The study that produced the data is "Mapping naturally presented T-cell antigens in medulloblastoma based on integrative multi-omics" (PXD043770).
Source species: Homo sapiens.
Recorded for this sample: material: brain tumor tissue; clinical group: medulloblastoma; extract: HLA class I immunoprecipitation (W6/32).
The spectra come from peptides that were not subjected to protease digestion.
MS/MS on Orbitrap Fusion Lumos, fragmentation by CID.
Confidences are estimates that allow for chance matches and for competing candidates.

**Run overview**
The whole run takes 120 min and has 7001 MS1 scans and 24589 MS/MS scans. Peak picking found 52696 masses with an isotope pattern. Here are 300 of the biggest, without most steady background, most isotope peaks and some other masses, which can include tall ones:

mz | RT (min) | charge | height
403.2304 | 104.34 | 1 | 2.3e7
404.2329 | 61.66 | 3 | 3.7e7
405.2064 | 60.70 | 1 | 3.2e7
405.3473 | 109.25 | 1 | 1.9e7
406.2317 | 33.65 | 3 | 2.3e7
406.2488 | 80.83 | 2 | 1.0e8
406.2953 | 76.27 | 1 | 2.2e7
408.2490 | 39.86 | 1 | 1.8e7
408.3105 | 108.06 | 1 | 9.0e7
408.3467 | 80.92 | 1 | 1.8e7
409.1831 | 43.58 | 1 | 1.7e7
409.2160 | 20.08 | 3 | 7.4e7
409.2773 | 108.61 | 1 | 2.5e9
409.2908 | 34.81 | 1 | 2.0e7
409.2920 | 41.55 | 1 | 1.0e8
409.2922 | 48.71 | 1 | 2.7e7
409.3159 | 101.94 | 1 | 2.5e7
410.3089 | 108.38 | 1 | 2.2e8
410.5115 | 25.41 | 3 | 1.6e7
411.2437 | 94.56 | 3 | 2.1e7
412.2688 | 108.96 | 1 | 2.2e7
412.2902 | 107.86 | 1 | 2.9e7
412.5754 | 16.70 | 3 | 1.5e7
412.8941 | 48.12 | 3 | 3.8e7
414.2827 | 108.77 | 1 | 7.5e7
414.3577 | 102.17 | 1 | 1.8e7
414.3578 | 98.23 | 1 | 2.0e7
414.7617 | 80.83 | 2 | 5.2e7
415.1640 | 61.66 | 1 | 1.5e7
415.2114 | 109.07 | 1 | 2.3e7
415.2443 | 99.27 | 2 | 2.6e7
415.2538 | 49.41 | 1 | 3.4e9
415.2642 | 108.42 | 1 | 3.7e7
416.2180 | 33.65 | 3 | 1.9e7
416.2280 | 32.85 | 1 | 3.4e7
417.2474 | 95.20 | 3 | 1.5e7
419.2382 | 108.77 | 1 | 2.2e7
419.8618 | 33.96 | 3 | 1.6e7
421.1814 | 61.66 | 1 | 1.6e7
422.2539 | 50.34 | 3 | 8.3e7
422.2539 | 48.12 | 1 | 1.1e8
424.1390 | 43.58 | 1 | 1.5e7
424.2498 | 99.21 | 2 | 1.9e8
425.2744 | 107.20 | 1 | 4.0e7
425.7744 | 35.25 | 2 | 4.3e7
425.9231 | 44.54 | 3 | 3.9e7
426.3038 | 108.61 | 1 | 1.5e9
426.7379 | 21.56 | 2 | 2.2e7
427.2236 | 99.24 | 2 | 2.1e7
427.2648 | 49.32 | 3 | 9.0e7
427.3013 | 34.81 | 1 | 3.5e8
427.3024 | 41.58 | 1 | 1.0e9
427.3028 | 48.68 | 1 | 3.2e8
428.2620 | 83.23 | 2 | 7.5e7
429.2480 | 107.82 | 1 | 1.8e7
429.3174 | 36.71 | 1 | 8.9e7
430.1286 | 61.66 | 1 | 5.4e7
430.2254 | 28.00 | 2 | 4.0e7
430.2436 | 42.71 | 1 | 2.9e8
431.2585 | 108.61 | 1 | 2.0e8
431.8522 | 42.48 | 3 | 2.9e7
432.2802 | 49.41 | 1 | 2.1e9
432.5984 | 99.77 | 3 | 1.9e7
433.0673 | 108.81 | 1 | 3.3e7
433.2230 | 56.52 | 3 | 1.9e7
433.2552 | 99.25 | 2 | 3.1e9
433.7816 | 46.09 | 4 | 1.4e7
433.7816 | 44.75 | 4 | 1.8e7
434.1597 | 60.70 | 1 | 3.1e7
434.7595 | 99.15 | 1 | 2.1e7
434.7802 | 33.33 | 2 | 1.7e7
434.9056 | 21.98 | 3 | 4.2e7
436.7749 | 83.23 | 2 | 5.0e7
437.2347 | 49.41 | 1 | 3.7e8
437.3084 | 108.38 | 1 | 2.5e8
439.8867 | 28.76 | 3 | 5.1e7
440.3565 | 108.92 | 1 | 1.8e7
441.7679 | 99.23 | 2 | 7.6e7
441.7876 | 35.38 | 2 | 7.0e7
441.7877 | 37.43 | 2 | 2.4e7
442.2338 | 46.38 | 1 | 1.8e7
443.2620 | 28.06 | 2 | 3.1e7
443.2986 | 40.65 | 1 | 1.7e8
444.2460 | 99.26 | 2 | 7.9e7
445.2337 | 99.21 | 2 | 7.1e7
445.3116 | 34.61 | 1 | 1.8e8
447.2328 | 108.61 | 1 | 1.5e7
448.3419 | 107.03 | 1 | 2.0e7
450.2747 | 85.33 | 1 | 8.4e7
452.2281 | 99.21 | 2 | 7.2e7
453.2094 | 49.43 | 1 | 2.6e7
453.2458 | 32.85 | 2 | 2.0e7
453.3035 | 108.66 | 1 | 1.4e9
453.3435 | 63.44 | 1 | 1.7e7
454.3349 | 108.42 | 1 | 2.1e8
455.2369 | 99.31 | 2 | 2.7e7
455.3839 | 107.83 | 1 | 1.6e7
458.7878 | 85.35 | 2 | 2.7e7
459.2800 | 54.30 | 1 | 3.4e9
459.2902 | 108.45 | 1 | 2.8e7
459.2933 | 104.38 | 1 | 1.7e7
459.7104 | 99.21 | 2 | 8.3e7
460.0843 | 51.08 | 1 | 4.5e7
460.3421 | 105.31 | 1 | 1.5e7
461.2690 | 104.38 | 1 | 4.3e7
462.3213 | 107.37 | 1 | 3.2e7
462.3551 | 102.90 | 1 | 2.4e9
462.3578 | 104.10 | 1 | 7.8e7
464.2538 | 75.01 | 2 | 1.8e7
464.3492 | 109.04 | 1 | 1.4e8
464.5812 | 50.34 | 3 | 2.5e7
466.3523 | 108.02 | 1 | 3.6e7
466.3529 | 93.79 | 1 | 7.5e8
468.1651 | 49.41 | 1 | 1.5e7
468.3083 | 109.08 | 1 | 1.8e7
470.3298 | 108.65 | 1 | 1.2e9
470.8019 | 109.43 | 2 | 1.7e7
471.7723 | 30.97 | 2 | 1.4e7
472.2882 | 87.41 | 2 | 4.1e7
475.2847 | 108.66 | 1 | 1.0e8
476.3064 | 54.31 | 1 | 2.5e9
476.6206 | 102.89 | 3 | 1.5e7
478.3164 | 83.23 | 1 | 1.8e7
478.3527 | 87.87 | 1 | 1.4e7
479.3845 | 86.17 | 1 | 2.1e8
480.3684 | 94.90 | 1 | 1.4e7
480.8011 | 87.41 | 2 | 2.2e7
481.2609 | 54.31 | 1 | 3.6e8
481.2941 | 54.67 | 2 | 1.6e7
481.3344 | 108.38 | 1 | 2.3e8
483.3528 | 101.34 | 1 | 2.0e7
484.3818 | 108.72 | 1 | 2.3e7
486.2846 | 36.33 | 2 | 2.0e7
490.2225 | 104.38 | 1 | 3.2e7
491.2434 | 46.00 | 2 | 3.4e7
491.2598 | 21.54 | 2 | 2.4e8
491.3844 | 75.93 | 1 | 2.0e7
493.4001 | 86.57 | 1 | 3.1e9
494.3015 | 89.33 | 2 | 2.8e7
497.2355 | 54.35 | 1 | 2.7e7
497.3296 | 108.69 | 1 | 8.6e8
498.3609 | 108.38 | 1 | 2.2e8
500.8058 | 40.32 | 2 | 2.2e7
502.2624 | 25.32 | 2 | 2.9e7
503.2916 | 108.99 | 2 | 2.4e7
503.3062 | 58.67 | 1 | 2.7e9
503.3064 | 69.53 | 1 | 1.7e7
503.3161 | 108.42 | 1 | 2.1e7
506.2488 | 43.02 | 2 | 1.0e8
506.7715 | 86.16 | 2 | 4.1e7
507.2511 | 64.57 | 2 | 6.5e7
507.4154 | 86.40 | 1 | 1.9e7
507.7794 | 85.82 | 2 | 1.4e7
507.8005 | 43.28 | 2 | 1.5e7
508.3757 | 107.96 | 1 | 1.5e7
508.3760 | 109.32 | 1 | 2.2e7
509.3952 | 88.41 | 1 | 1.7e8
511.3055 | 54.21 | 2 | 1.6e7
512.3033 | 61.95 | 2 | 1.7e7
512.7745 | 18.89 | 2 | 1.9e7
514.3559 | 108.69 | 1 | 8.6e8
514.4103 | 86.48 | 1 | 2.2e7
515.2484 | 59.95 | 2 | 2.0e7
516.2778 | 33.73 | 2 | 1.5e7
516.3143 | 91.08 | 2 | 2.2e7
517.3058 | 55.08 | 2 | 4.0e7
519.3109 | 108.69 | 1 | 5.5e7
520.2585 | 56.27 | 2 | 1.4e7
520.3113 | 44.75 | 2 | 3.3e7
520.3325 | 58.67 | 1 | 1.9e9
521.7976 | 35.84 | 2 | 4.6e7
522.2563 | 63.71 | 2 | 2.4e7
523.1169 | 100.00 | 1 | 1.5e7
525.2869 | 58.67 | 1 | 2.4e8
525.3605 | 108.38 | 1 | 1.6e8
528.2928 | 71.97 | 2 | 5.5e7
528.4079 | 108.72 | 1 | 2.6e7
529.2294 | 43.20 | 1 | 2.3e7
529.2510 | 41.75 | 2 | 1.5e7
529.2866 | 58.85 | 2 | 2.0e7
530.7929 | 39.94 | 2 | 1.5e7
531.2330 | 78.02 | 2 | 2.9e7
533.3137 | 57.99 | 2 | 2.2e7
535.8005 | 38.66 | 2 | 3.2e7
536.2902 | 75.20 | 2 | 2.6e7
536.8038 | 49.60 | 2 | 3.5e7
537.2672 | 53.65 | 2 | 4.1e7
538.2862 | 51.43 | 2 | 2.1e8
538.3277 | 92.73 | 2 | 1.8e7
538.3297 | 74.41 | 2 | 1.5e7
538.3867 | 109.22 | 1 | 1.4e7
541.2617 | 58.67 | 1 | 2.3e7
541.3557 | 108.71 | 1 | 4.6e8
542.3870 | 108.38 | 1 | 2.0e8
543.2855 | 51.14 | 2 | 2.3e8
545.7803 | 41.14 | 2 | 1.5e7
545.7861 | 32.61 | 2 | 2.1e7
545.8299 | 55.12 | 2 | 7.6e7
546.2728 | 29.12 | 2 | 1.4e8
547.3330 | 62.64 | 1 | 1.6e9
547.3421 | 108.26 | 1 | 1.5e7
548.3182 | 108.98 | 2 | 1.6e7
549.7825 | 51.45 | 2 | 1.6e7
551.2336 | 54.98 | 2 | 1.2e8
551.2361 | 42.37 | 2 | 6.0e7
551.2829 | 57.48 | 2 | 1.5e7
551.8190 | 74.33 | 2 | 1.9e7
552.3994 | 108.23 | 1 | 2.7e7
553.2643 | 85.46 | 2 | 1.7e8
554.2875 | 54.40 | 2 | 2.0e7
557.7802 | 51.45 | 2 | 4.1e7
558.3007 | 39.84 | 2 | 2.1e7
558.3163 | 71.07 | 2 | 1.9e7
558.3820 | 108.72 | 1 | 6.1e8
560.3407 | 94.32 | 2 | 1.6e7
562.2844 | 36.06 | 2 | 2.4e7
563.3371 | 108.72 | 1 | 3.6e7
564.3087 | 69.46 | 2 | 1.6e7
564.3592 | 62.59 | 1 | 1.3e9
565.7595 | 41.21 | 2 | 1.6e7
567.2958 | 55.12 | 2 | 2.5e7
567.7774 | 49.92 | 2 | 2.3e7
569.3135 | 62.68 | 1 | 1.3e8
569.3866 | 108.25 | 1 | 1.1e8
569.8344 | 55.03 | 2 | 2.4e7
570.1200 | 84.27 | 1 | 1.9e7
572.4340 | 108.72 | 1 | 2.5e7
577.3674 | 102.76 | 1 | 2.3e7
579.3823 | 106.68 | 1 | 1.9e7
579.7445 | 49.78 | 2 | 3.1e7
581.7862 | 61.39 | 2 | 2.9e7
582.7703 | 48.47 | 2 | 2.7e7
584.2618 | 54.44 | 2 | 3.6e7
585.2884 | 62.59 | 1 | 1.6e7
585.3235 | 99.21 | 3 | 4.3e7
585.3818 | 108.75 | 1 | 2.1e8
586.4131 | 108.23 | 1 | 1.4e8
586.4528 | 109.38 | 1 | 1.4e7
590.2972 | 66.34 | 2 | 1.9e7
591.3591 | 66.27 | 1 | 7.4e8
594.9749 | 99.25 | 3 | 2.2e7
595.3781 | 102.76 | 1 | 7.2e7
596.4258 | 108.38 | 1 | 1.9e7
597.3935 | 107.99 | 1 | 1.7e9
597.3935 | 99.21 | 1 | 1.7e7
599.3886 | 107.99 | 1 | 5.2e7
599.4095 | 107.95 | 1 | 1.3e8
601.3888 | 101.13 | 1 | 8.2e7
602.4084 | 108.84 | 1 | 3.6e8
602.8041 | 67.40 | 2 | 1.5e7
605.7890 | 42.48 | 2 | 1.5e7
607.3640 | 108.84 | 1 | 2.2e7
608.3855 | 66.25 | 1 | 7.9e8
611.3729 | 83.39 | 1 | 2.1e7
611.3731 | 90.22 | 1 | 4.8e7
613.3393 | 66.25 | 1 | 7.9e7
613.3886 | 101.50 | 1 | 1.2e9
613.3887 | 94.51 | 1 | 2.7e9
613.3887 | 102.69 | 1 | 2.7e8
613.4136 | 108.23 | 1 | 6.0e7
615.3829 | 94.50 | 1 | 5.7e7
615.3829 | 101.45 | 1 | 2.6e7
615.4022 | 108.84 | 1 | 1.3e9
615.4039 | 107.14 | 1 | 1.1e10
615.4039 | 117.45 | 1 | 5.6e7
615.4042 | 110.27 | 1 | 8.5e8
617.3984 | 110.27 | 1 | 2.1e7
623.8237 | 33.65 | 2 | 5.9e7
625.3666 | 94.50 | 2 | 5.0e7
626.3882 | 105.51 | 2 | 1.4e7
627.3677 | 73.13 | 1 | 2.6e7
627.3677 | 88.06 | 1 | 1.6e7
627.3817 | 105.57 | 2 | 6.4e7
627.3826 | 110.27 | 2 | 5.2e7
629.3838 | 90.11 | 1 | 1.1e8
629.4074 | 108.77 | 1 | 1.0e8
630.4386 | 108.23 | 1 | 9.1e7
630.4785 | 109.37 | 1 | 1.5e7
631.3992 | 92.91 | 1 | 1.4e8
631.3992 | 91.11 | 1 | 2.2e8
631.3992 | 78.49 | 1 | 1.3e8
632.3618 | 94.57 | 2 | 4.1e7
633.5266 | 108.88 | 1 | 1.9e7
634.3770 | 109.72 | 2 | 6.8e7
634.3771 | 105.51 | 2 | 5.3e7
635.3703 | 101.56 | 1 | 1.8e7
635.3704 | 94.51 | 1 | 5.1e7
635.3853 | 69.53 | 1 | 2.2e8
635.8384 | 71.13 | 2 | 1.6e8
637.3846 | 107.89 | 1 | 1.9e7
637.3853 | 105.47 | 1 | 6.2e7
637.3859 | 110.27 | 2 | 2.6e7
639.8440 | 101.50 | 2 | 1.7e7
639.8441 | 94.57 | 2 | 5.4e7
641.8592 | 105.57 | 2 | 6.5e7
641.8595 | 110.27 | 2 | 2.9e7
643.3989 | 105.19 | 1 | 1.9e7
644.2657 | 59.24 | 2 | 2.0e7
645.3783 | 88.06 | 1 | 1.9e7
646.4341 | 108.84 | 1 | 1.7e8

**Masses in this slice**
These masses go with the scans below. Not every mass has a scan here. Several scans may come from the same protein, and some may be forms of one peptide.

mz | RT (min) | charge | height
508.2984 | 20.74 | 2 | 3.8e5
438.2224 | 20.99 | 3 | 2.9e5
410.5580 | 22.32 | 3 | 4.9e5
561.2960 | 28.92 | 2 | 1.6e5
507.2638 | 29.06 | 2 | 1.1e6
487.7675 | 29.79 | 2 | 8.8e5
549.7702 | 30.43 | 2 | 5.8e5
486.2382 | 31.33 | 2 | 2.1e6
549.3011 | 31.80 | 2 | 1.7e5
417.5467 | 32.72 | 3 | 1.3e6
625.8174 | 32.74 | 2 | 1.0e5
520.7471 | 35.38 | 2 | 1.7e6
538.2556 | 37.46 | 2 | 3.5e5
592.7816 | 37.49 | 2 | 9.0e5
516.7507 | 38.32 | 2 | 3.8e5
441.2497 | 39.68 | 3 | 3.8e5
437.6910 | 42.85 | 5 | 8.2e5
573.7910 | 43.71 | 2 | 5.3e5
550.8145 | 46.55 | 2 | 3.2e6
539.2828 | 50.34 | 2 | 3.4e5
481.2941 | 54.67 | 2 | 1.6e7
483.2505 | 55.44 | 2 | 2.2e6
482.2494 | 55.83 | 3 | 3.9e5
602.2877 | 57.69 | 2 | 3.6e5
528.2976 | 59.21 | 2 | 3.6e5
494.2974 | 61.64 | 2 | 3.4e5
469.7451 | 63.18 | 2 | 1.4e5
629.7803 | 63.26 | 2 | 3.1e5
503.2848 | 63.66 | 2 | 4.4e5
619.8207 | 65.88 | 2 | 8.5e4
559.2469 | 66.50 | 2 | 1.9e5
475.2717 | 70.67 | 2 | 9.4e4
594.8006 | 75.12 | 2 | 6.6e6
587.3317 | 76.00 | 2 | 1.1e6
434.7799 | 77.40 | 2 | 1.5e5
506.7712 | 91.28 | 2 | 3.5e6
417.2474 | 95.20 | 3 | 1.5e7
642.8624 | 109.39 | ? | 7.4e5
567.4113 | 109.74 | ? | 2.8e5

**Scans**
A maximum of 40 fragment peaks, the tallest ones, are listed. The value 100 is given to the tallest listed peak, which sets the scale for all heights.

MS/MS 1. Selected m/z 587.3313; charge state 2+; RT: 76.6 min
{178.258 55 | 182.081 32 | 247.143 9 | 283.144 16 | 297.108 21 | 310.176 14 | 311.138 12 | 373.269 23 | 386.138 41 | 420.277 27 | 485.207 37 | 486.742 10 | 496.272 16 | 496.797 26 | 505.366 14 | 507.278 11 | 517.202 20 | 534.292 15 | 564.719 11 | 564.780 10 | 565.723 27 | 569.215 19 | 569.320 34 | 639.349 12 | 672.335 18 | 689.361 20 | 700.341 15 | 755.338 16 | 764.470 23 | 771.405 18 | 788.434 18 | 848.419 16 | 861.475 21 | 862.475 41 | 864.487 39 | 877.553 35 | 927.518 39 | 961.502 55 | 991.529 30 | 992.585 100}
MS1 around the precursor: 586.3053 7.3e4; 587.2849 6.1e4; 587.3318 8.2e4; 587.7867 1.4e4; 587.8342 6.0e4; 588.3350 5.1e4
Possible peptides:
* VFLKYILDY (99%)
Source protein: Small subunit processome component 20 homolog (UTP20, O75691)
Fragment matches: y1 = 182.081, y2 = 297.108, y7 = 927.518, b2 = 247.143, b6 = 764.470, b7 = 877.553, b8 = 992.585, b8++ = 496.797

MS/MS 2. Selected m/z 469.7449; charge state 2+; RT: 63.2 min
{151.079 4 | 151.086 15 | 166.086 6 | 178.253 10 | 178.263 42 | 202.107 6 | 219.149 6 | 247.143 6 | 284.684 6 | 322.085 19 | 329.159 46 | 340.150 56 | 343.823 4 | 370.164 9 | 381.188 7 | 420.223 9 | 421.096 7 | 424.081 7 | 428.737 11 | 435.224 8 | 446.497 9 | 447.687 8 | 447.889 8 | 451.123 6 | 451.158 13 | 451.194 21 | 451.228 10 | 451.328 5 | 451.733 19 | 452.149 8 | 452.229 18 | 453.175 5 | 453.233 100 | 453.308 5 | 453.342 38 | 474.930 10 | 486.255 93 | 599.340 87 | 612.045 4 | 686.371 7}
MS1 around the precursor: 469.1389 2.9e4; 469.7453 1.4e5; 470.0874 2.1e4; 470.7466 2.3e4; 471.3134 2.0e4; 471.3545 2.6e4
Possible peptides:
* GVTIDLSSF (45%)
* LESGVISSF (25%)
Fragment matches, assuming the first: y1 = 166.086, y3 = 340.150, y4 = 453.233, b5 = 486.255, b6 = 599.340, b7 = 686.371, y4-H2O = 435.224

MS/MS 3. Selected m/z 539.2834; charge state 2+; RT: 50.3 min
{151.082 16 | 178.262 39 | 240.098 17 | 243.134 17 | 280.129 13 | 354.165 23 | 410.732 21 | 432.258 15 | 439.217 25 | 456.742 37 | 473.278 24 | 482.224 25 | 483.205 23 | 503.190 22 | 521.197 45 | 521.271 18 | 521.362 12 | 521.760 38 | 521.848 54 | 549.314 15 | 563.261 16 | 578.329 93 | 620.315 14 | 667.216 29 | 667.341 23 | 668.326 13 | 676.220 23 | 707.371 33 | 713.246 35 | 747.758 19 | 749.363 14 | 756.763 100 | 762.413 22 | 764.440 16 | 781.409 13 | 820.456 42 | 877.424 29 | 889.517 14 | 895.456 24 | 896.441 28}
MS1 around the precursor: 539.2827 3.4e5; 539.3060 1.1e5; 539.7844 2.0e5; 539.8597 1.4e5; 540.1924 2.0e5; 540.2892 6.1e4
Possible peptides:
* QELEGKLNF (99%)
Source protein: Apolipoprotein L2 (APOL2, Q9BQE5)
Fragment matches: y2 = 280.129, y5 = 578.329, y6 = 707.371, y7 = 820.456, y7++ = 410.732, b8++ = 456.742, b2-H2O = 240.098, b3-NH3 = 354.165, b4-H2O = 482.224, b4-NH3 = 483.205, b6-H2O = 667.341, b6-NH3 = 668.326, b7-NH3 = 781.409, b8-NH3 = 895.456

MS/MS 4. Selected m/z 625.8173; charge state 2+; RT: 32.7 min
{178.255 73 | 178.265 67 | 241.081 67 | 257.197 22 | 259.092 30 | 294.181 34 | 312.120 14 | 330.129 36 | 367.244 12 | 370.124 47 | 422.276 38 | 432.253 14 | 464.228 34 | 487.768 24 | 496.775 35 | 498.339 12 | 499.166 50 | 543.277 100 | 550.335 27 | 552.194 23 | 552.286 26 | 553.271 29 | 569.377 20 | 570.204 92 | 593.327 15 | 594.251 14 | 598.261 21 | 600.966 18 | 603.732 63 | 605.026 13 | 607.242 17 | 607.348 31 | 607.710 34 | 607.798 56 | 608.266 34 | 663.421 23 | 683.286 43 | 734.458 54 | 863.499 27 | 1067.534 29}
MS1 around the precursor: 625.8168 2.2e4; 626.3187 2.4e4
Possible peptides:
* EEEEALQKKF (99%)
Source protein: Negative elongation factor E (NELFE, P18615)
Fragment matches: y2 = 294.181, y3 = 422.276, y4 = 550.335, y5 = 663.421, y6 = 734.458, y7 = 863.499, y7++ = 432.253, y8++ = 496.775, b2 = 259.092, b9++ = 543.277, y8-H2O++ = 487.768, y9-H2O++ = 552.286, b2-H2O = 241.081, b3-H2O = 370.124, b4-H2O = 499.166, b5-H2O = 570.204, b6-H2O = 683.286, b9-H2O = 1067.534, int. KK = 257.197, int. EEA-H2O = 312.120, int. EEA = 330.129, int. LQKK = 498.339

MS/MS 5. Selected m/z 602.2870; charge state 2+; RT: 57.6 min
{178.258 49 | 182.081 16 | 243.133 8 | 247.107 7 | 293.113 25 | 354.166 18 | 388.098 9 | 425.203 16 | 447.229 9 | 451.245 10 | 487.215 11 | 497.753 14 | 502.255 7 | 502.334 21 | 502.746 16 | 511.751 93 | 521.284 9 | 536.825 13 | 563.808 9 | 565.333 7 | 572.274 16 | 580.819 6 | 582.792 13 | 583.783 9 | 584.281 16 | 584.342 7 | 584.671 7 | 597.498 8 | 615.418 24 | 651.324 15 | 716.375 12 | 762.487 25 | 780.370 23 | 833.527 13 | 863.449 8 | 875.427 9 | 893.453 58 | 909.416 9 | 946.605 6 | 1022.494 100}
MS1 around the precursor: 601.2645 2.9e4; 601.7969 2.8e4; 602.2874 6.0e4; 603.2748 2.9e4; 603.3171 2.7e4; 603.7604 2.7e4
Possible peptides:
* FFRAEELEY (99%)
Source protein: Ubiquitin carboxyl-terminal hydrolase 37 (USP37, Q86T82)
Fragment matches: y1 = 182.081, b3 = 451.245, b5 = 651.324, b6 = 780.370, b7 = 893.453, b7++ = 447.229, b8 = 1022.494, b8++ = 511.751, y2-H2O = 293.113, b8-H2O++ = 502.746, int. EL = 243.133

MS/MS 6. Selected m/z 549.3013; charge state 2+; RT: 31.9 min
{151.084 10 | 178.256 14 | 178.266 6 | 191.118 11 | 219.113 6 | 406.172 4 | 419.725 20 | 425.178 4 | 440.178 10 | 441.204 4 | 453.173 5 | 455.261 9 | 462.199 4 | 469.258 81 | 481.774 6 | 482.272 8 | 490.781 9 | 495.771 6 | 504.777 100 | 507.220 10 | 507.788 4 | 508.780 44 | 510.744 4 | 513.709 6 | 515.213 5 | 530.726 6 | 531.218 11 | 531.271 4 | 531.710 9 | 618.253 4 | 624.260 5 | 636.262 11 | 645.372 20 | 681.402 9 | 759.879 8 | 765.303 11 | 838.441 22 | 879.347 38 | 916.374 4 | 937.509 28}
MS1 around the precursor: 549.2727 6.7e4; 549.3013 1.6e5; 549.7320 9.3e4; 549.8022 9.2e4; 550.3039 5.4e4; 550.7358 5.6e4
Possible peptides:
* PEVRPTSAVAA (90%)
Source protein: Apolipoprotein C-III (APOC3, P02656)
Fragment matches: b4 = 482.272, b8 = 838.441, b8++ = 419.725, b9 = 937.509, b9++ = 469.258, b10++ = 504.777, b10-H2O++ = 495.771

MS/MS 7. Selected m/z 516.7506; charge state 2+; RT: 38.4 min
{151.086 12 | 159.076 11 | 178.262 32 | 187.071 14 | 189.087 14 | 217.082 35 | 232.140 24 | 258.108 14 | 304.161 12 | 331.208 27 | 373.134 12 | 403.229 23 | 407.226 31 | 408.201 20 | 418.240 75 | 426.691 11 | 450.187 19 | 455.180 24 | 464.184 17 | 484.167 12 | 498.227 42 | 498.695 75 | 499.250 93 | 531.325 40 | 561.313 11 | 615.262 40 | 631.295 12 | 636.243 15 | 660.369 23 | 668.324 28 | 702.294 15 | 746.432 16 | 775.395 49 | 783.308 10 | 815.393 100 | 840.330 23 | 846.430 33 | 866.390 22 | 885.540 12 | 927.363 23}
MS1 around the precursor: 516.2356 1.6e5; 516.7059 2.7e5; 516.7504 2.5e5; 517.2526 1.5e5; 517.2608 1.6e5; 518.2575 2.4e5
Possible peptides:
* DAADELSVGR (99%)
Source protein: Homeobox protein Hox-A9 (HOXA9, P31269)
Fragment matches: y2 = 232.140, y3 = 331.208, y4 = 418.240, y5 = 531.325, y6 = 660.369, y7 = 775.395, y8 = 846.430, b2 = 187.071, b3 = 258.108, b4 = 373.134, b6 = 615.262, b7 = 702.294, b5-H2O = 484.167, a2 = 159.076

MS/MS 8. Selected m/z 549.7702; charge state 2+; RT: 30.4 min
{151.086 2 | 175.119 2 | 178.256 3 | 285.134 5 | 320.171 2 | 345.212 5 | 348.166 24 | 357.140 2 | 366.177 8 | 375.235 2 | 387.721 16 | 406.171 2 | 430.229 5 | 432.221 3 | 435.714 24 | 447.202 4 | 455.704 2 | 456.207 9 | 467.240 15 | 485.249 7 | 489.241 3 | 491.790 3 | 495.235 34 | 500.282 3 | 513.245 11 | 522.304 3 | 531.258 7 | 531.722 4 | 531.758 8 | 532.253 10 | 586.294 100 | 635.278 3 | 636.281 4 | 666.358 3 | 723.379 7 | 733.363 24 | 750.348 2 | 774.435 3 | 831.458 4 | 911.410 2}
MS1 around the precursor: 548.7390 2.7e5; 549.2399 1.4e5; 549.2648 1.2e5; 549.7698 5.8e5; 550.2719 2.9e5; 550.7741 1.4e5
Possible peptides:
* EVHFPGGAER (99%)
Source protein: Retrotransposon Gag-like protein 5 (RTL5, Q5HYW3)
Fragment matches: y1 = 175.119, y4 = 432.221, y5 = 489.241, y6 = 586.294, y7 = 733.363, y8++ = 435.714, y9++ = 485.249, b3 = 366.177, b4 = 513.245, y6-NH3++ = 285.134, b3-H2O = 348.166, b4-H2O = 495.235

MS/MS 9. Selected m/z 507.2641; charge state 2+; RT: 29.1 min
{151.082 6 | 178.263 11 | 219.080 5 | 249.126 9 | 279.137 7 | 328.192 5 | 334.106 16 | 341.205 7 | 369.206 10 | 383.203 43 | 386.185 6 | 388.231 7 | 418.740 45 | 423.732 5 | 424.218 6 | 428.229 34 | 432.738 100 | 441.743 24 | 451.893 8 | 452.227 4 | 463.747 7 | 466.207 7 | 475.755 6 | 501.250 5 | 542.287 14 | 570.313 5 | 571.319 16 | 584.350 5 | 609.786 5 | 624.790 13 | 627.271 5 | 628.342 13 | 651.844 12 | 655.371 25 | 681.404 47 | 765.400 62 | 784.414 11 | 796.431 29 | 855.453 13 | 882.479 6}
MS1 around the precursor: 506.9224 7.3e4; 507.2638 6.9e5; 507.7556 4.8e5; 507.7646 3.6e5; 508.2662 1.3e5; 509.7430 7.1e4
Possible peptides:
* SAAELRHVM (99%)
Source protein: Calmodulin-1 (CALM1, P0DP23) (or a close relative)
Fragment matches: y2 = 249.126, y3 = 386.185, y4 = 542.287, y5 = 655.371, y5++ = 328.192, y6 = 784.414, y7 = 855.453, y7++ = 428.229, y8++ = 463.747, b6 = 628.342, b7 = 765.400, b7++ = 383.203, b8++ = 432.738, b8-H2O++ = 423.732
Likely also present: AM[Oxidation]DPPVVNR (2+, m/z 507.76): b2 = 219.080, b3 = 334.106, y3 = 388.231, y5 = 584.350, y6 = 681.404, y7 = 796.431

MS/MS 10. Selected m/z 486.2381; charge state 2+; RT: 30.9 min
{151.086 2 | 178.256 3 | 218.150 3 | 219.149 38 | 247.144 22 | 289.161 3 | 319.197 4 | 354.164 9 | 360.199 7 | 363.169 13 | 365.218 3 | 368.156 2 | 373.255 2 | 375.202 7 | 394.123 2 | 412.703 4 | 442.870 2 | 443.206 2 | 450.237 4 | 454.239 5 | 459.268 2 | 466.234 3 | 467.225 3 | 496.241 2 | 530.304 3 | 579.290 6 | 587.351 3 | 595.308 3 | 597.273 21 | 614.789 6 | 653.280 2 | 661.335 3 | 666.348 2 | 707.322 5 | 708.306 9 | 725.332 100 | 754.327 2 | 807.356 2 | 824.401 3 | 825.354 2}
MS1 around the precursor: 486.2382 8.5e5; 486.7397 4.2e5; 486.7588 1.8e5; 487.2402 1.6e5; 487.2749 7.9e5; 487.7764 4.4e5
Possible peptides:
* FVQM[Oxidation]MTAK (55%)
* FVQMM[Oxidation]TAK (45%)
Source protein: Calmodulin-1 (CALM1, P0DP23)
Fragment matches, assuming the first: y2 = 218.150, y3 = 319.197, y4 = 450.237, y5 = 597.273, y6 = 725.332, y6++ = 363.169, y7 = 824.401, y7++ = 412.703, b2 = 247.144, b3 = 375.202, b5 = 653.280, b6 = 754.327, y6-CH4SO = 661.335, y6-H2O = 707.322, y6-NH3 = 708.306, y6-H2O++ = 354.164, b7-H2O = 807.356, a2 = 219.149, precursor-CH4SO++ = 454.239

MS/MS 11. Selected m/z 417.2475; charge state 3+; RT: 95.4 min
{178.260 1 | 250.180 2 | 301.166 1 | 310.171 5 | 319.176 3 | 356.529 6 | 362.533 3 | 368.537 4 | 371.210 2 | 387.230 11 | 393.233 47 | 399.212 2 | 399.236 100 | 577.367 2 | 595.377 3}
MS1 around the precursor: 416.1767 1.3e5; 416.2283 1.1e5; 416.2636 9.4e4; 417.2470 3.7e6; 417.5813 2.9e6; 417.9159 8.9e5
Possible peptides: not identified

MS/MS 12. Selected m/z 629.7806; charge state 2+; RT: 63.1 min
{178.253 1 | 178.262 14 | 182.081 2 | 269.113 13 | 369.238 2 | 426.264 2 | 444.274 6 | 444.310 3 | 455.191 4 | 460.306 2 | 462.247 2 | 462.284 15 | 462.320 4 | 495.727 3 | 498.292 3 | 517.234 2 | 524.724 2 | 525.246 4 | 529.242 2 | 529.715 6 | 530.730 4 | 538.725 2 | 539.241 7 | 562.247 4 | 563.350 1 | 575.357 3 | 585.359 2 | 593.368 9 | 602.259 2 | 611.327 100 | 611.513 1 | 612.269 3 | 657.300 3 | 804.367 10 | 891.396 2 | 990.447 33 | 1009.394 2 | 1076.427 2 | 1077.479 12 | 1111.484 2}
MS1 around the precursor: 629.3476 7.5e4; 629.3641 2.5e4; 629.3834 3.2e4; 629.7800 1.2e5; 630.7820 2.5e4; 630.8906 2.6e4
Possible peptides:
* YLHDQFWSY (99%)
Source protein: CDAN1-interacting nuclease 1 (CDIN1, Q9Y2V0)
Fragment matches: y1 = 182.081, y2 = 269.113, y3 = 455.191, y4 = 602.259, b4 = 529.242, b5 = 657.300, b6 = 804.367, b7 = 990.447, b7++ = 495.727, b8 = 1077.479, b8++ = 539.241, b8-NH3++ = 530.730

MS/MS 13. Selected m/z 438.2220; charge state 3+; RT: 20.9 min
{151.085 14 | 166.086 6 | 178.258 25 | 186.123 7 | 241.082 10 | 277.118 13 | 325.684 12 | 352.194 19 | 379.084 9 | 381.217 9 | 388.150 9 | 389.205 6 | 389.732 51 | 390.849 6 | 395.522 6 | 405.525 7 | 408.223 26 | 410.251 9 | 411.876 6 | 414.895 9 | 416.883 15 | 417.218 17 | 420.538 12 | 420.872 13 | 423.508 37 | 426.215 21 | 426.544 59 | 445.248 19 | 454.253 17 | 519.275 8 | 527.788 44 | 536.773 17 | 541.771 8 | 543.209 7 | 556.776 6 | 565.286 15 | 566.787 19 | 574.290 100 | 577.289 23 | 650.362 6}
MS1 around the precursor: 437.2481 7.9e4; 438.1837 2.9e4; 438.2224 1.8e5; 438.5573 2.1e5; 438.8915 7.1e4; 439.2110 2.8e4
Possible peptides:
* EEFEKNKGKGF (99%)
Source protein: LIM and SH3 domain protein 1 (LASP1, Q14847)
Fragment matches: y1 = 166.086, y4 = 408.223, y6 = 650.362, y6++ = 325.684, y7++ = 389.732, y8++ = 454.253, y9++ = 527.788, y9+++ = 352.194, b10++ = 574.290, y7-NH3++ = 381.217, y8-H2O++ = 445.248, y9-NH3++ = 519.275, b2-H2O = 241.082, b3-H2O = 388.150, b9-H2O++ = 536.773, b10-H2O++ = 565.286, int. KG = 186.123, int. EF = 277.118

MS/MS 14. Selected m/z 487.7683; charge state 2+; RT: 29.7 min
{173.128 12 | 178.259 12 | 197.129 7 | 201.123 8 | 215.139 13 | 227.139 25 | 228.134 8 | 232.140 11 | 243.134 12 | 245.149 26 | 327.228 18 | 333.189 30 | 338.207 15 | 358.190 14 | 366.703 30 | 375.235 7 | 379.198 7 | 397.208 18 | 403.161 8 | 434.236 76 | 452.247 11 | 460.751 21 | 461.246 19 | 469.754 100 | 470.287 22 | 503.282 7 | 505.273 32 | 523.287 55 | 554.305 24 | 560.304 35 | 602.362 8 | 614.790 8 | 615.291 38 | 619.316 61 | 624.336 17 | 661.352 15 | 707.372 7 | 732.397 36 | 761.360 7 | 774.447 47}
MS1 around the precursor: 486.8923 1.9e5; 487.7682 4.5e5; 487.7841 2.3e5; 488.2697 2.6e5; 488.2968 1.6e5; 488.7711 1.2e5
Possible peptides:
* EIINATTGR (99%)
Source protein: Double-stranded RNA-specific editase B2 (ADARB2, Q9NS39)
Fragment matches: y2 = 232.140, y3 = 333.189, y4 = 434.236, y5 = 505.273, y6 = 619.316, y7 = 732.397, y7++ = 366.703, b2 = 243.134, y7-NH3++ = 358.190, b3-H2O = 338.207, b4-H2O = 452.247, b5-H2O = 523.287, b6-H2O = 624.336, a2 = 215.139, int. IN = 228.134

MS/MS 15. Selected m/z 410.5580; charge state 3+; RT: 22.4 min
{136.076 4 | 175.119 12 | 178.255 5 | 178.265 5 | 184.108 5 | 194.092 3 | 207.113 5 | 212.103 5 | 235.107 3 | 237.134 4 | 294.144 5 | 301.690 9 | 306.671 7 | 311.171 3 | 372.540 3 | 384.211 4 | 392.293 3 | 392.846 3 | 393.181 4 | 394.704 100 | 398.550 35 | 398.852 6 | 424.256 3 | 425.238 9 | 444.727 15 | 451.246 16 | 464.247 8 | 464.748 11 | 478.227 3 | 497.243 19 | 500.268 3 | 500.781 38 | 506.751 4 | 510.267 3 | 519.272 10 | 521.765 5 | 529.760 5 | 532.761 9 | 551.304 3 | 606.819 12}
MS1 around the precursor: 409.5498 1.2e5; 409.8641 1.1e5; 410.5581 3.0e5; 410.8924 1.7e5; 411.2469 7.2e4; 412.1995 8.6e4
Possible peptides:
* QTVLPGRSSER (99%)
Source protein: Zinc finger E-box-binding homeobox 1 (ZEB1, P37275)
Fragment matches: y1 = 175.119, y4 = 478.227, y7++ = 394.704, y8++ = 451.246, y9++ = 500.781, y10++ = 551.304, b2-H2O = 212.103, b3-H2O = 311.171, b4-H2O = 424.256, b4-NH3 = 425.238, b10-H2O++ = 519.272

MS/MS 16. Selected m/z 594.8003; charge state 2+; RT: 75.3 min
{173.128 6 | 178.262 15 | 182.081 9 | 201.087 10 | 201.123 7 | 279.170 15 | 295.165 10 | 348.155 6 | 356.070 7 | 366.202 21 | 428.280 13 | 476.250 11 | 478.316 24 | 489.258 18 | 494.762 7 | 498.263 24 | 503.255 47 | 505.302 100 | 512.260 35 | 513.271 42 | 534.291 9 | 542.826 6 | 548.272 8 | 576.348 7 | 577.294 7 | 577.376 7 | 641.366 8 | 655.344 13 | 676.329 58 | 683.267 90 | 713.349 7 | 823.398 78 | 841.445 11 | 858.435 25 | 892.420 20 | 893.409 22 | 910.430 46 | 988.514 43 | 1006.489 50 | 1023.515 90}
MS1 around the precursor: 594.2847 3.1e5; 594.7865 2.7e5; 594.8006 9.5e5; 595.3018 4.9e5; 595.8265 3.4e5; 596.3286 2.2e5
Possible peptides:
* AEFKEAFSLF (99%)
Source protein: Calmodulin-1 (CALM1, P0DP23)
Fragment matches: y2 = 279.170, y3 = 366.202, y4 = 513.271, y6 = 713.349, y7 = 841.445, y8 = 988.514, y8++ = 494.762, b2 = 201.087, b3 = 348.155, b4 = 476.250, b6 = 676.329, b7 = 823.398, b8 = 910.430, b9 = 1023.515, b9++ = 512.260, b8-H2O = 892.420, b8-NH3 = 893.409, b9-NH3 = 1006.489, b9-H2O++ = 503.255, int. SL-CO = 173.128, int. SL = 201.123

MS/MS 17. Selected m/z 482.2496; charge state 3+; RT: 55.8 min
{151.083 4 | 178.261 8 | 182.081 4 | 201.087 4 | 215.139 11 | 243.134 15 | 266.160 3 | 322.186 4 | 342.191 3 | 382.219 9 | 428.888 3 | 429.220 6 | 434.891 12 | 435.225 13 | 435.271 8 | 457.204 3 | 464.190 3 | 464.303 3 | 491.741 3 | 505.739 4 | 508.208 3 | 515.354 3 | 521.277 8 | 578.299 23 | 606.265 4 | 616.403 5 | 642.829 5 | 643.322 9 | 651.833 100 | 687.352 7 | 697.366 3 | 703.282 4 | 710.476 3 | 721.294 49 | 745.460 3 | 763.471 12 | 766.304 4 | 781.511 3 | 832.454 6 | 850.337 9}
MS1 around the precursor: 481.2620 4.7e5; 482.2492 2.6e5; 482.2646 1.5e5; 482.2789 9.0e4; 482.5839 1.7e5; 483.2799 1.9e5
Possible peptides:
* AAFNSTRDFLFR (99%)
Source protein: Zinc finger protein ZIC 1 (ZIC1, Q15915)
Fragment matches: y2 = 322.186, y3 = 435.271, y5 = 697.366, y8++ = 521.277, y9++ = 578.299, y10++ = 651.833, y10+++ = 434.891, y11++ = 687.352, b9++ = 505.739, y10-H2O++ = 642.829, y10-NH3++ = 643.322, y10+++ isotope = 435.225
Likely also present: AEFTAKIAL (2+, m/z 482.28): b2 = 201.087, y5 = 515.354, y6 = 616.403, y7 = 763.471, b8 = 832.454

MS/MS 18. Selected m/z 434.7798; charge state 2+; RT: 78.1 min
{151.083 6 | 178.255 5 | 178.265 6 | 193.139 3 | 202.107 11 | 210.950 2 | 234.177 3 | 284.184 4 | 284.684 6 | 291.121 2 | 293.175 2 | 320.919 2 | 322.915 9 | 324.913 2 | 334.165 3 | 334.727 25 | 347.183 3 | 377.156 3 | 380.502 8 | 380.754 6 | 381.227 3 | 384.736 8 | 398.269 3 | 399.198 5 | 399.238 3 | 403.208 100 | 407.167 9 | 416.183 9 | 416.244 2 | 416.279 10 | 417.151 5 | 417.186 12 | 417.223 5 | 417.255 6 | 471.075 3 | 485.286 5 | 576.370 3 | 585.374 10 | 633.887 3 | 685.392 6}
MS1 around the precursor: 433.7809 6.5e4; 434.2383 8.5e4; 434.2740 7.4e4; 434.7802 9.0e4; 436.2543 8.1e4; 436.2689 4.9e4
Possible peptides: no confident match

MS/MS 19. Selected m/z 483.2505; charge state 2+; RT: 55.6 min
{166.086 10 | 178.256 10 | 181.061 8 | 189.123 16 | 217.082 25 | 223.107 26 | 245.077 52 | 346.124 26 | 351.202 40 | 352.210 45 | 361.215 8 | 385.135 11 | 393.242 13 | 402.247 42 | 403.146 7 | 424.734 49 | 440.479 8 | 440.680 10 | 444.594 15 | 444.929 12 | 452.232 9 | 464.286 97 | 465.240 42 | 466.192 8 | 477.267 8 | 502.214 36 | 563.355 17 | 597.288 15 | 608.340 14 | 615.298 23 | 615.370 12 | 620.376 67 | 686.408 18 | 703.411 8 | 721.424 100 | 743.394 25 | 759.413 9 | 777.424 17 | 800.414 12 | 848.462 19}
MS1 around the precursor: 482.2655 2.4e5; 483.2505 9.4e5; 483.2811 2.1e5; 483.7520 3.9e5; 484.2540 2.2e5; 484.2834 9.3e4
Possible peptides:
* DETGVLKGF (99%)
Source protein: Cytosolic 5'-nucleotidase 3A (NT5C3A, Q9H0P0)
Fragment matches: y1 = 166.086, y2 = 223.107, y3 = 351.202, y4 = 464.286, y5 = 563.355, y6 = 620.376, y7 = 721.424, y7++ = 361.215, b2 = 245.077, b3 = 346.124, b4 = 403.146, b5 = 502.214, b6 = 615.298, b7 = 743.394, b8 = 800.414, y7-H2O = 703.411, y7-H2O++ = 352.210, b4-H2O = 385.135, b6-H2O = 597.288, a2 = 217.082

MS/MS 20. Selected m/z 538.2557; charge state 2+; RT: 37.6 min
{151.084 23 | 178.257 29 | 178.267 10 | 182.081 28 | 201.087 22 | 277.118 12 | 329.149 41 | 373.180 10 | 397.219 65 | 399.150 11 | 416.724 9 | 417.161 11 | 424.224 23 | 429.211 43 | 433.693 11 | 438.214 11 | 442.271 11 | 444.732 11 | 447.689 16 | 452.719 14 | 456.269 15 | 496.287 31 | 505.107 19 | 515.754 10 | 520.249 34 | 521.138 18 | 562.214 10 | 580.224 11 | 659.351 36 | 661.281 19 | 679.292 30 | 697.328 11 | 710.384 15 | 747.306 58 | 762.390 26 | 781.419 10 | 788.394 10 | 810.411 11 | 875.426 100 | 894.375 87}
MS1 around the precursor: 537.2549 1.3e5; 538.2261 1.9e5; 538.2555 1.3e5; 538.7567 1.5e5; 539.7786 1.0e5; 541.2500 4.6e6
Possible peptides:
* AESEYVHQL (99%)
Source protein: Ras-specific guanine nucleotide-releasing factor 2 (RASGRF2, O14827)
Fragment matches: y3 = 397.219, y4 = 496.287, y5 = 659.351, y6 = 788.394, y7 = 875.426, y7++ = 438.214, b2 = 201.087, b4 = 417.161, b5 = 580.224, b6 = 679.292, y7-H2O++ = 429.211, b4-H2O = 399.150, b5-H2O = 562.214, b6-H2O = 661.281

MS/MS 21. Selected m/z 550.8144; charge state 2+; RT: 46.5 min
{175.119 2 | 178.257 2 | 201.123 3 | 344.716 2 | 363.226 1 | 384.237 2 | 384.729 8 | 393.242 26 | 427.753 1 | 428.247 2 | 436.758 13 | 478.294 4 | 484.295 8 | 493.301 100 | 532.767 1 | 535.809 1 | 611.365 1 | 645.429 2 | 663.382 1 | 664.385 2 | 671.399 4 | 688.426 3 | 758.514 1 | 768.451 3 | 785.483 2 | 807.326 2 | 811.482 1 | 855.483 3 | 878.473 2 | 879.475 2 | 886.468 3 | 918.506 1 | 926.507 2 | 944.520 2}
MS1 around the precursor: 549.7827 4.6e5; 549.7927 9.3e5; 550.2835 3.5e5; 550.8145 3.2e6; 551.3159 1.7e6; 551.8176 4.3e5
Possible peptides:
* DISPPIFRR (99%)
Source protein: Src-like-adapter (SLA, Q13239)
Fragment matches: y1 = 175.119, y5 = 688.426, y5++ = 344.716, y6 = 785.483, y6++ = 393.242, y7++ = 436.758, y8++ = 493.301, b8 = 926.507, y5-NH3 = 671.399, y6-NH3 = 768.451, y6-NH3++ = 384.729, y7-NH3 = 855.483, y7-H2O++ = 427.753, y7-NH3++ = 428.247, y8-H2O++ = 484.295, a2 = 201.123, int. PPIFR = 611.365

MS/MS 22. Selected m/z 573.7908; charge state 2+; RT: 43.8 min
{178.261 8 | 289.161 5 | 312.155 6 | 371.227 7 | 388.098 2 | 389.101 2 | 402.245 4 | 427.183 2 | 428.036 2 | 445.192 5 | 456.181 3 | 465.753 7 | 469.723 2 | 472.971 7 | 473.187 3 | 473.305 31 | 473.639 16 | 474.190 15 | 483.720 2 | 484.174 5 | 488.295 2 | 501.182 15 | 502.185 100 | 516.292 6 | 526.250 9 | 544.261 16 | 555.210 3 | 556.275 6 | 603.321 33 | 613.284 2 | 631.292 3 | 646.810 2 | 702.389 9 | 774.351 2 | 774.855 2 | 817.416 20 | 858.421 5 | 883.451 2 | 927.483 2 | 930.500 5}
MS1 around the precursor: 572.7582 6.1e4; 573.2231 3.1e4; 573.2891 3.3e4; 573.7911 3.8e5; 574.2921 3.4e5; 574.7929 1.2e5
Possible peptides:
* DTIDVSNLNR (99%)
Source protein: SUMO-activating enzyme subunit 2 (UBA2, Q9UBT2) (or a close relative)
Fragment matches: y2 = 289.161, y3 = 402.245, y4 = 516.292, y5 = 603.321, y6 = 702.389, y7 = 817.416, y8 = 930.500, y8++ = 465.753, b4 = 445.192, b5 = 544.261, b6 = 631.292, b8 = 858.421, b3-H2O = 312.155, b4-H2O = 427.183, b5-H2O = 526.250, b6-H2O = 613.284

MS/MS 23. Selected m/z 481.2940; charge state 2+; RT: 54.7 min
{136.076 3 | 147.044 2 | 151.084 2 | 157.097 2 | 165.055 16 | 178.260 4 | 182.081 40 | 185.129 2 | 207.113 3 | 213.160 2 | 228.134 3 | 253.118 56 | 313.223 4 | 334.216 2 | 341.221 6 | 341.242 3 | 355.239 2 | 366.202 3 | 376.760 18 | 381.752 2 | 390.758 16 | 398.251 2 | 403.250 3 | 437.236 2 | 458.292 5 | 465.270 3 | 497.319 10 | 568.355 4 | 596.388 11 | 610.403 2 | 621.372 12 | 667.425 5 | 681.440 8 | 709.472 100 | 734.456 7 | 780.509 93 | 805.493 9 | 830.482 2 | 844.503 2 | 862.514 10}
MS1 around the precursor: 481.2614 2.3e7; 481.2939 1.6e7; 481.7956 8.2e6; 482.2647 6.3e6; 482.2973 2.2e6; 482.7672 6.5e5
Possible peptides:
* VGALRVLAY (99%)
Source protein: Monocyte differentiation antigen CD14 (CD14, P08571)
Fragment matches: y1 = 182.081, y2 = 253.118, y3 = 366.202, y4 = 465.270, y5 = 621.372, y6 = 734.456, y7 = 805.493, y7++ = 403.250, y8 = 862.514, b2 = 157.097, b3 = 228.134, b4 = 341.221, b5 = 497.319, b6 = 596.388, b7 = 709.472, b7++ = 355.239, b8 = 780.509, b8++ = 390.758, b8-H2O++ = 381.752, a4 = 313.223, int. AL = 185.129, int. VL = 213.160, int. GALR = 398.251, Imm-Y = 136.076

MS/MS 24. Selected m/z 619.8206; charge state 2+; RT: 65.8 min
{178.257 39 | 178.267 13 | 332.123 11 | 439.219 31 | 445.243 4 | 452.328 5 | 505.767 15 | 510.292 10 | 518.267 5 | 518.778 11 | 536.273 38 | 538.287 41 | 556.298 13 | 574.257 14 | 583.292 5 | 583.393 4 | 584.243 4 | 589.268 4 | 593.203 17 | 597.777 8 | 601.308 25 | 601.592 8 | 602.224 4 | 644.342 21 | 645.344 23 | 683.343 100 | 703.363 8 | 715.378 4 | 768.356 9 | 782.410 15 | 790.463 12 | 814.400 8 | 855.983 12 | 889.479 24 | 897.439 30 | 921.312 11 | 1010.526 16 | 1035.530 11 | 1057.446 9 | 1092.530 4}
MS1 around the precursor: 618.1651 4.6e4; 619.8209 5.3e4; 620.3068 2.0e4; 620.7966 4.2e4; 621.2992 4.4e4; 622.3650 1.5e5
Possible peptides:
* EVIDVFEIM[Oxidation]K (99%)
Source protein: Mitochondrial ribonuclease P catalytic subunit (PRORP, O15091)
Fragment matches: y4 = 536.273, y5 = 683.343, y6 = 782.410, y7 = 897.439, y8 = 1010.526, y8++ = 505.767, b5 = 556.298, b6 = 703.363, b9 = 1092.530, y4-H2O = 518.267, b4-H2O = 439.219, b5-H2O = 538.287, b7-H2O = 814.400

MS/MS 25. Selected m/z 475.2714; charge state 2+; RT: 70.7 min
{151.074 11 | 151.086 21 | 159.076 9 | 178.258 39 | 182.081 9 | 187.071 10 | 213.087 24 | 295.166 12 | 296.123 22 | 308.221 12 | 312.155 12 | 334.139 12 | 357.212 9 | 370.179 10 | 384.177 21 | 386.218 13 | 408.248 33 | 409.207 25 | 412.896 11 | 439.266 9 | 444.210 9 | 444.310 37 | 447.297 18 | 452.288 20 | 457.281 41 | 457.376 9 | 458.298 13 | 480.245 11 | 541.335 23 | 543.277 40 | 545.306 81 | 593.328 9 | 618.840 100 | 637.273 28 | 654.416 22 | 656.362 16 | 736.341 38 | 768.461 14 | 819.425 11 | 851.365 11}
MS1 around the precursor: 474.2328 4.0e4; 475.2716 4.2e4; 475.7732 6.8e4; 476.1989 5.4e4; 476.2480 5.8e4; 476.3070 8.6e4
Possible peptides:
* ALATLALNY (99%)
Source protein: Phospholipase A-2-activating protein (PLAA, Q9Y263)
Fragment matches: y1 = 182.081, y2 = 296.123, y3 = 409.207, y4 = 480.245, y5 = 593.328, b4 = 357.212, b6 = 541.335, b7 = 654.416, b8 = 768.461, b5-H2O = 452.288

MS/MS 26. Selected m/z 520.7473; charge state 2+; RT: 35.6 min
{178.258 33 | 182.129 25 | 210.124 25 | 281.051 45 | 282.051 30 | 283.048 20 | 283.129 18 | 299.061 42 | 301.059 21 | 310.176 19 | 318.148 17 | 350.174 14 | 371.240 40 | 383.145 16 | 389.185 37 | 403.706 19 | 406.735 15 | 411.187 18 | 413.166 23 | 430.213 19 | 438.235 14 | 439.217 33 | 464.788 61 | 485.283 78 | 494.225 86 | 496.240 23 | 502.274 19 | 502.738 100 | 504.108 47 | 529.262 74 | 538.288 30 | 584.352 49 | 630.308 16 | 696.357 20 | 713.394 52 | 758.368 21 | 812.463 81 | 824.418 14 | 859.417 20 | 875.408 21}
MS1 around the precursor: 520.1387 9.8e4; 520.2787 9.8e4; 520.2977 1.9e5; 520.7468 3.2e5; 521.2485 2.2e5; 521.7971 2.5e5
Possible peptides:
* SEQSIKDSF (90%)
Source protein: Zinc finger protein 506 (ZNF506, Q5JVG8)
Fragment matches: y4 = 496.240, y6 = 696.357, y7 = 824.418, b8 = 875.408, y7-H2O++ = 403.706
Likely also present: QETAVTQTY (2+, m/z 520.75): y2 = 283.129, y3 = 411.187, b5 = 529.262, b6 = 630.308, b7 = 758.368, b8 = 859.417

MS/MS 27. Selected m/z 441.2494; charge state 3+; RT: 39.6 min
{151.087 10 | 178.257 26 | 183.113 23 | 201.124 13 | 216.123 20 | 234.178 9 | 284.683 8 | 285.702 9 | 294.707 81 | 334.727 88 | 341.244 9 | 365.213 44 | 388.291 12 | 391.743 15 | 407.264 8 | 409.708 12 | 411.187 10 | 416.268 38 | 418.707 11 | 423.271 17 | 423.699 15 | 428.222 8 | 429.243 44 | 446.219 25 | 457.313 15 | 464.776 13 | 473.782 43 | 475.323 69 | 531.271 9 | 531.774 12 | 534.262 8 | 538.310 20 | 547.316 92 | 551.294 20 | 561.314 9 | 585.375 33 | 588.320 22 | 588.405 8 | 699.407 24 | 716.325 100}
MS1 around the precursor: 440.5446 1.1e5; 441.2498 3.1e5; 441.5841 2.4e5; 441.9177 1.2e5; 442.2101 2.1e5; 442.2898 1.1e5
Possible peptides:
* EVFDKDLSKLK (99%)
Source protein: Disheveled-associated activator of morphogenesis 1 (DAAM1, Q9Y4D1)
Fragment matches: y3 = 388.291, y4 = 475.323, y5 = 588.405, y5++ = 294.707, y7++ = 416.268, y8++ = 473.782, y9++ = 547.316, y9+++ = 365.213, b9++ = 531.774, b10++ = 588.320, y4-H2O = 457.313, y5-H2O++ = 285.702, y7-H2O++ = 407.264, y8-H2O++ = 464.776, y9-H2O++ = 538.310, b6-H2O = 716.325, a2 = 201.124

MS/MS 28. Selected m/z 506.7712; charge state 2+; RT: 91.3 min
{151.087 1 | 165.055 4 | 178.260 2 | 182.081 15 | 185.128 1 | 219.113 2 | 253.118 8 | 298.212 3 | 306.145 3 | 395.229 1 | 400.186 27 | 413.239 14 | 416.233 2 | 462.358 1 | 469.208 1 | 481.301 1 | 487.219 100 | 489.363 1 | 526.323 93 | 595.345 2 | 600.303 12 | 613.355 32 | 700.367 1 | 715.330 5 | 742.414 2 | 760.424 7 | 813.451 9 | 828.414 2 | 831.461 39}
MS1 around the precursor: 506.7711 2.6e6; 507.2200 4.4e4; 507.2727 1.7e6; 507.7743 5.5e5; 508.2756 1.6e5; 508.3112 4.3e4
Possible peptides:
* ALLDLSFAY (99%)
Source protein: Tapasin (TAPBP, O15533)
Fragment matches: y1 = 182.081, y2 = 253.118, y3 = 400.186, y4 = 487.219, y5 = 600.303, y6 = 715.330, y7 = 828.414, b2 = 185.128, b3 = 298.212, b4 = 413.239, b5 = 526.323, b6 = 613.355, b7 = 760.424, b8 = 831.461, y4-H2O = 469.208, b4-H2O = 395.229, b6-H2O = 595.345, b7-H2O = 742.414, b8-H2O = 813.451, int. FA = 219.113, int. SFA = 306.145

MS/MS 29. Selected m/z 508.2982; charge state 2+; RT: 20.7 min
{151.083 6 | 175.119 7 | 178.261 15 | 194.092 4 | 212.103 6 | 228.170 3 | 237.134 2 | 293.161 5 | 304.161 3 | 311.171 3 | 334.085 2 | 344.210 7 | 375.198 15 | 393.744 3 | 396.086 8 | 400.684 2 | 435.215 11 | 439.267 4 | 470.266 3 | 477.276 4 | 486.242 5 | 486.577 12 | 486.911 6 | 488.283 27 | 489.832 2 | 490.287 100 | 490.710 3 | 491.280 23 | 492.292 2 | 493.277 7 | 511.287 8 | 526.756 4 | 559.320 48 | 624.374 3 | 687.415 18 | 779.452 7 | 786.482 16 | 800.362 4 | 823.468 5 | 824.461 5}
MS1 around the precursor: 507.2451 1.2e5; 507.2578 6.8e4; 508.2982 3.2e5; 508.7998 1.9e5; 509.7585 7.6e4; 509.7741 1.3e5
Possible peptides:
* QTVKALAER (99%)
Source protein: Laminin subunit beta-2 (LAMB2, P55268)
Fragment matches: y1 = 175.119, y2 = 304.161, y3 = 375.198, y4 = 488.283, y5 = 559.320, y6 = 687.415, y6++ = 344.210, y7 = 786.482, y7++ = 393.744, b2-H2O = 212.103, b3-H2O = 311.171, b4-H2O = 439.267, b5-NH3 = 511.287, b6-NH3 = 624.374, b8-H2O = 823.468, int. VK = 228.170

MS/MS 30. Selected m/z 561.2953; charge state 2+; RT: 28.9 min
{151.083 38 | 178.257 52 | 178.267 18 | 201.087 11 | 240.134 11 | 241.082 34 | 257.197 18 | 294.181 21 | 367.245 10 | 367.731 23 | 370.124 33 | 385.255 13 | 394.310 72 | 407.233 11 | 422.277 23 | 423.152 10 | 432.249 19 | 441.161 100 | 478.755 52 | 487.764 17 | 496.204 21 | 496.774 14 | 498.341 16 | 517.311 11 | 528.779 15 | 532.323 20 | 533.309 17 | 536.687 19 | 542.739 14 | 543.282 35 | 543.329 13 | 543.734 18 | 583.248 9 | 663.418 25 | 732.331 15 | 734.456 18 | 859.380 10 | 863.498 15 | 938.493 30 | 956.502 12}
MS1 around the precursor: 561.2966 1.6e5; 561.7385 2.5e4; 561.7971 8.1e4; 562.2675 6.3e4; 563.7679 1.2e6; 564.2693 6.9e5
Compared with scan 4, this peptide measures about 129.04 Da lighter. The peaks in common include scan 4's y2, y3, y5, y6, y7, y7++ and y8++. Shifted by that mass, divided by the ion's charge: that scan's b9++ to 478.755 (b8++ here).
Possible peptides:
* EEEALQKKF (99%)
Source protein: Negative elongation factor E (NELFE, P18615)
Fragment matches: y2 = 294.181, y3 = 422.277, y5 = 663.418, y6 = 734.456, y6++ = 367.731, y7 = 863.498, y7++ = 432.249, y8++ = 496.774, b8 = 956.502, b8++ = 478.755, y4-H2O = 532.323, y4-NH3 = 533.309, y8-H2O++ = 487.764, b2-H2O = 241.082, b3-H2O = 370.124, b4-H2O = 441.161, b8-H2O = 938.493, int. EA = 201.087, int. KK = 257.197, int. QKK = 385.255, int. LQKK = 498.341

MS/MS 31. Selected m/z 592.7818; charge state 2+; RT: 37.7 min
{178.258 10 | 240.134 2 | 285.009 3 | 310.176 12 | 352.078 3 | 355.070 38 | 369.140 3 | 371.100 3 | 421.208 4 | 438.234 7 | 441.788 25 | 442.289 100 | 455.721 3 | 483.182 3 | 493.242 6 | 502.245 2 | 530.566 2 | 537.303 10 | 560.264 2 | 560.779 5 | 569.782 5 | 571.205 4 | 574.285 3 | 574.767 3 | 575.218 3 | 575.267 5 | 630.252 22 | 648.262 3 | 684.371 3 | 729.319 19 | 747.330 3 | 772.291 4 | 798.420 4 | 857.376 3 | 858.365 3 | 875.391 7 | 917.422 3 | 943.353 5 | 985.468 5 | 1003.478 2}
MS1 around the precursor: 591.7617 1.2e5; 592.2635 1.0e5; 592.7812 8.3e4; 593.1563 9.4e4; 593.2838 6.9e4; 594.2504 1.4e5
Possible peptides:
* EEQNFVQKY (99%)
Source protein: C-type lectin domain family 10 member A (CLEC10A, Q8IUN9)
Fragment matches: y2 = 310.176, y3 = 438.234, y4 = 537.303, y5 = 684.371, y6 = 798.420, b5 = 648.262, b6 = 747.330, b7 = 875.391, b8 = 1003.478, b8++ = 502.245, y3-NH3 = 421.208, b3-H2O = 369.140, b4-H2O = 483.182, b5-H2O = 630.252, b6-H2O = 729.319, b7-H2O = 857.376, b7-NH3 = 858.365, b8-H2O = 985.468, b8-H2O++ = 493.242

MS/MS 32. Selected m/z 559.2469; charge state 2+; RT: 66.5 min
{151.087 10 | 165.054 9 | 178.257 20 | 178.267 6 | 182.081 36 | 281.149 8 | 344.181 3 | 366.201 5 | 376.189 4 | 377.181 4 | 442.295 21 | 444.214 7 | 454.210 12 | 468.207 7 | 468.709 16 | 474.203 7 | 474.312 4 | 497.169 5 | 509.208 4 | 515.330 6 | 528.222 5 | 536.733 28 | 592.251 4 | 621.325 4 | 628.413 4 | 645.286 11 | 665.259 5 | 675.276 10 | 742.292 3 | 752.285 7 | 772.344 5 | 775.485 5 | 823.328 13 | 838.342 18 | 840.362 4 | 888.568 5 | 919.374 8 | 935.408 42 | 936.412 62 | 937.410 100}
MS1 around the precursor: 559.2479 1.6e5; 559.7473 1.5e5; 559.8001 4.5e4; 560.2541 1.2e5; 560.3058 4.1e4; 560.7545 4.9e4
Possible peptides:
* SFM[Oxidation]DPASALY (99%)
Source protein: Proteasome subunit beta type-4 (PSMB4, P28070)
Fragment matches: y1 = 182.081, y3 = 366.201, y6 = 621.325, b4 = 497.169, b6 = 665.259, b7 = 752.285, b8 = 823.328, b9 = 936.412
Likely also present: FYYSGGYVY (2+, m/z 559.74): y2 = 281.149, y3 = 444.214, b3 = 474.203, y6 = 645.286, b6 = 675.276, b7 = 838.342, b8 = 937.410

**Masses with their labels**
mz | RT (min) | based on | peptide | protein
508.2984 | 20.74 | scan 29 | QTVKALAER | LAMB2
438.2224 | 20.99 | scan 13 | EEFEKNKGKGF | LASP1
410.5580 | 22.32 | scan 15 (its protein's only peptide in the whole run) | QTVLPGRSSER | ZEB1 (rests on one peptide)
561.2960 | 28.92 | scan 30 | EEEALQKKF | NELFE
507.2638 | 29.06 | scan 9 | SAAELRHVM | CALM1 (or a close relative)
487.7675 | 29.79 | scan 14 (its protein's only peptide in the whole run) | EIINATTGR | ADARB2 (rests on one peptide)
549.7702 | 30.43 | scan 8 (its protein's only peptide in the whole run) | EVHFPGGAER | RTL5 (rests on one peptide)
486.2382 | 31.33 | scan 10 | FVQM[Oxidation]MTAK (site uncertain) | CALM1
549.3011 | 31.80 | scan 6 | PEVRPTSAVAA | APOC3
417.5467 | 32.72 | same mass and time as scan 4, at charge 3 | EEEEALQKKF | NELFE
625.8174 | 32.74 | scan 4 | EEEEALQKKF | NELFE
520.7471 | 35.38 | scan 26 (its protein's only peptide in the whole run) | SEQSIKDSF | ZNF506 (rests on one peptide)
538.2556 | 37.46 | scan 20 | AESEYVHQL | RASGRF2
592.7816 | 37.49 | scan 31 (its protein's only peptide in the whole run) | EEQNFVQKY | CLEC10A (rests on one peptide)
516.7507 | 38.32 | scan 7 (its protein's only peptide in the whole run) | DAADELSVGR | HOXA9 (rests on one peptide)
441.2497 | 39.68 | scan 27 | EVFDKDLSKLK | DAAM1
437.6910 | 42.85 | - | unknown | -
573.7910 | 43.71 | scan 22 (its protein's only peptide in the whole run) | DTIDVSNLNR | UBA2 (or a close relative) (rests on one peptide)
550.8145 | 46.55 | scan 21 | DISPPIFRR | SLA
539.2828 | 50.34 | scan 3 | QELEGKLNF | APOL2
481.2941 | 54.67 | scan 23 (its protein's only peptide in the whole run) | VGALRVLAY | CD14 (rests on one peptide)
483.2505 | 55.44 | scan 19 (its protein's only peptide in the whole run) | DETGVLKGF | NT5C3A (rests on one peptide)
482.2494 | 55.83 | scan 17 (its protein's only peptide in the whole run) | AAFNSTRDFLFR | ZIC1 (rests on one peptide)
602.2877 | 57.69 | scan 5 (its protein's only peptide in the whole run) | FFRAEELEY | USP37 (rests on one peptide)
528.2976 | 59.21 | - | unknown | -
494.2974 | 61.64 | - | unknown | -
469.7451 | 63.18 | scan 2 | GVTIDLSSF (only a guess) | -
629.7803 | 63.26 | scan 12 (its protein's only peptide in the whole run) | YLHDQFWSY | CDIN1 (rests on one peptide)
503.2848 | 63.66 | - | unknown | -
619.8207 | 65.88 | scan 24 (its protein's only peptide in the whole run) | EVIDVFEIM[Oxidation]K | PRORP (rests on one peptide)
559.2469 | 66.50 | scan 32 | SFM[Oxidation]DPASALY | PSMB4
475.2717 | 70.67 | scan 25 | ALATLALNY | PLAA
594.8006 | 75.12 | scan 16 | AEFKEAFSLF | CALM1
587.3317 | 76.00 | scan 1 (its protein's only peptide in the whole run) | VFLKYILDY | UTP20 (rests on one peptide)
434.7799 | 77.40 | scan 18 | unknown | -
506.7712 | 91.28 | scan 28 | ALLDLSFAY | TAPBP
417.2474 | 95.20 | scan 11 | unknown | -
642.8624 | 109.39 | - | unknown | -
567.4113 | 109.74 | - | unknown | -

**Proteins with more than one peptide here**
- Scans 4 and 30: 2 peptides of Negative elongation factor E (NELFE, P18615). These scans cover residues 10-19 of its 380 residues.
- Scans 9, 10 and 16: 3 peptides of Calmodulin-1 (CALM1, P0DP23). These scans cover residues 11-20, 102-110 and 142-149 of its 149 residues. 1 of the peptides could also come from a close relative.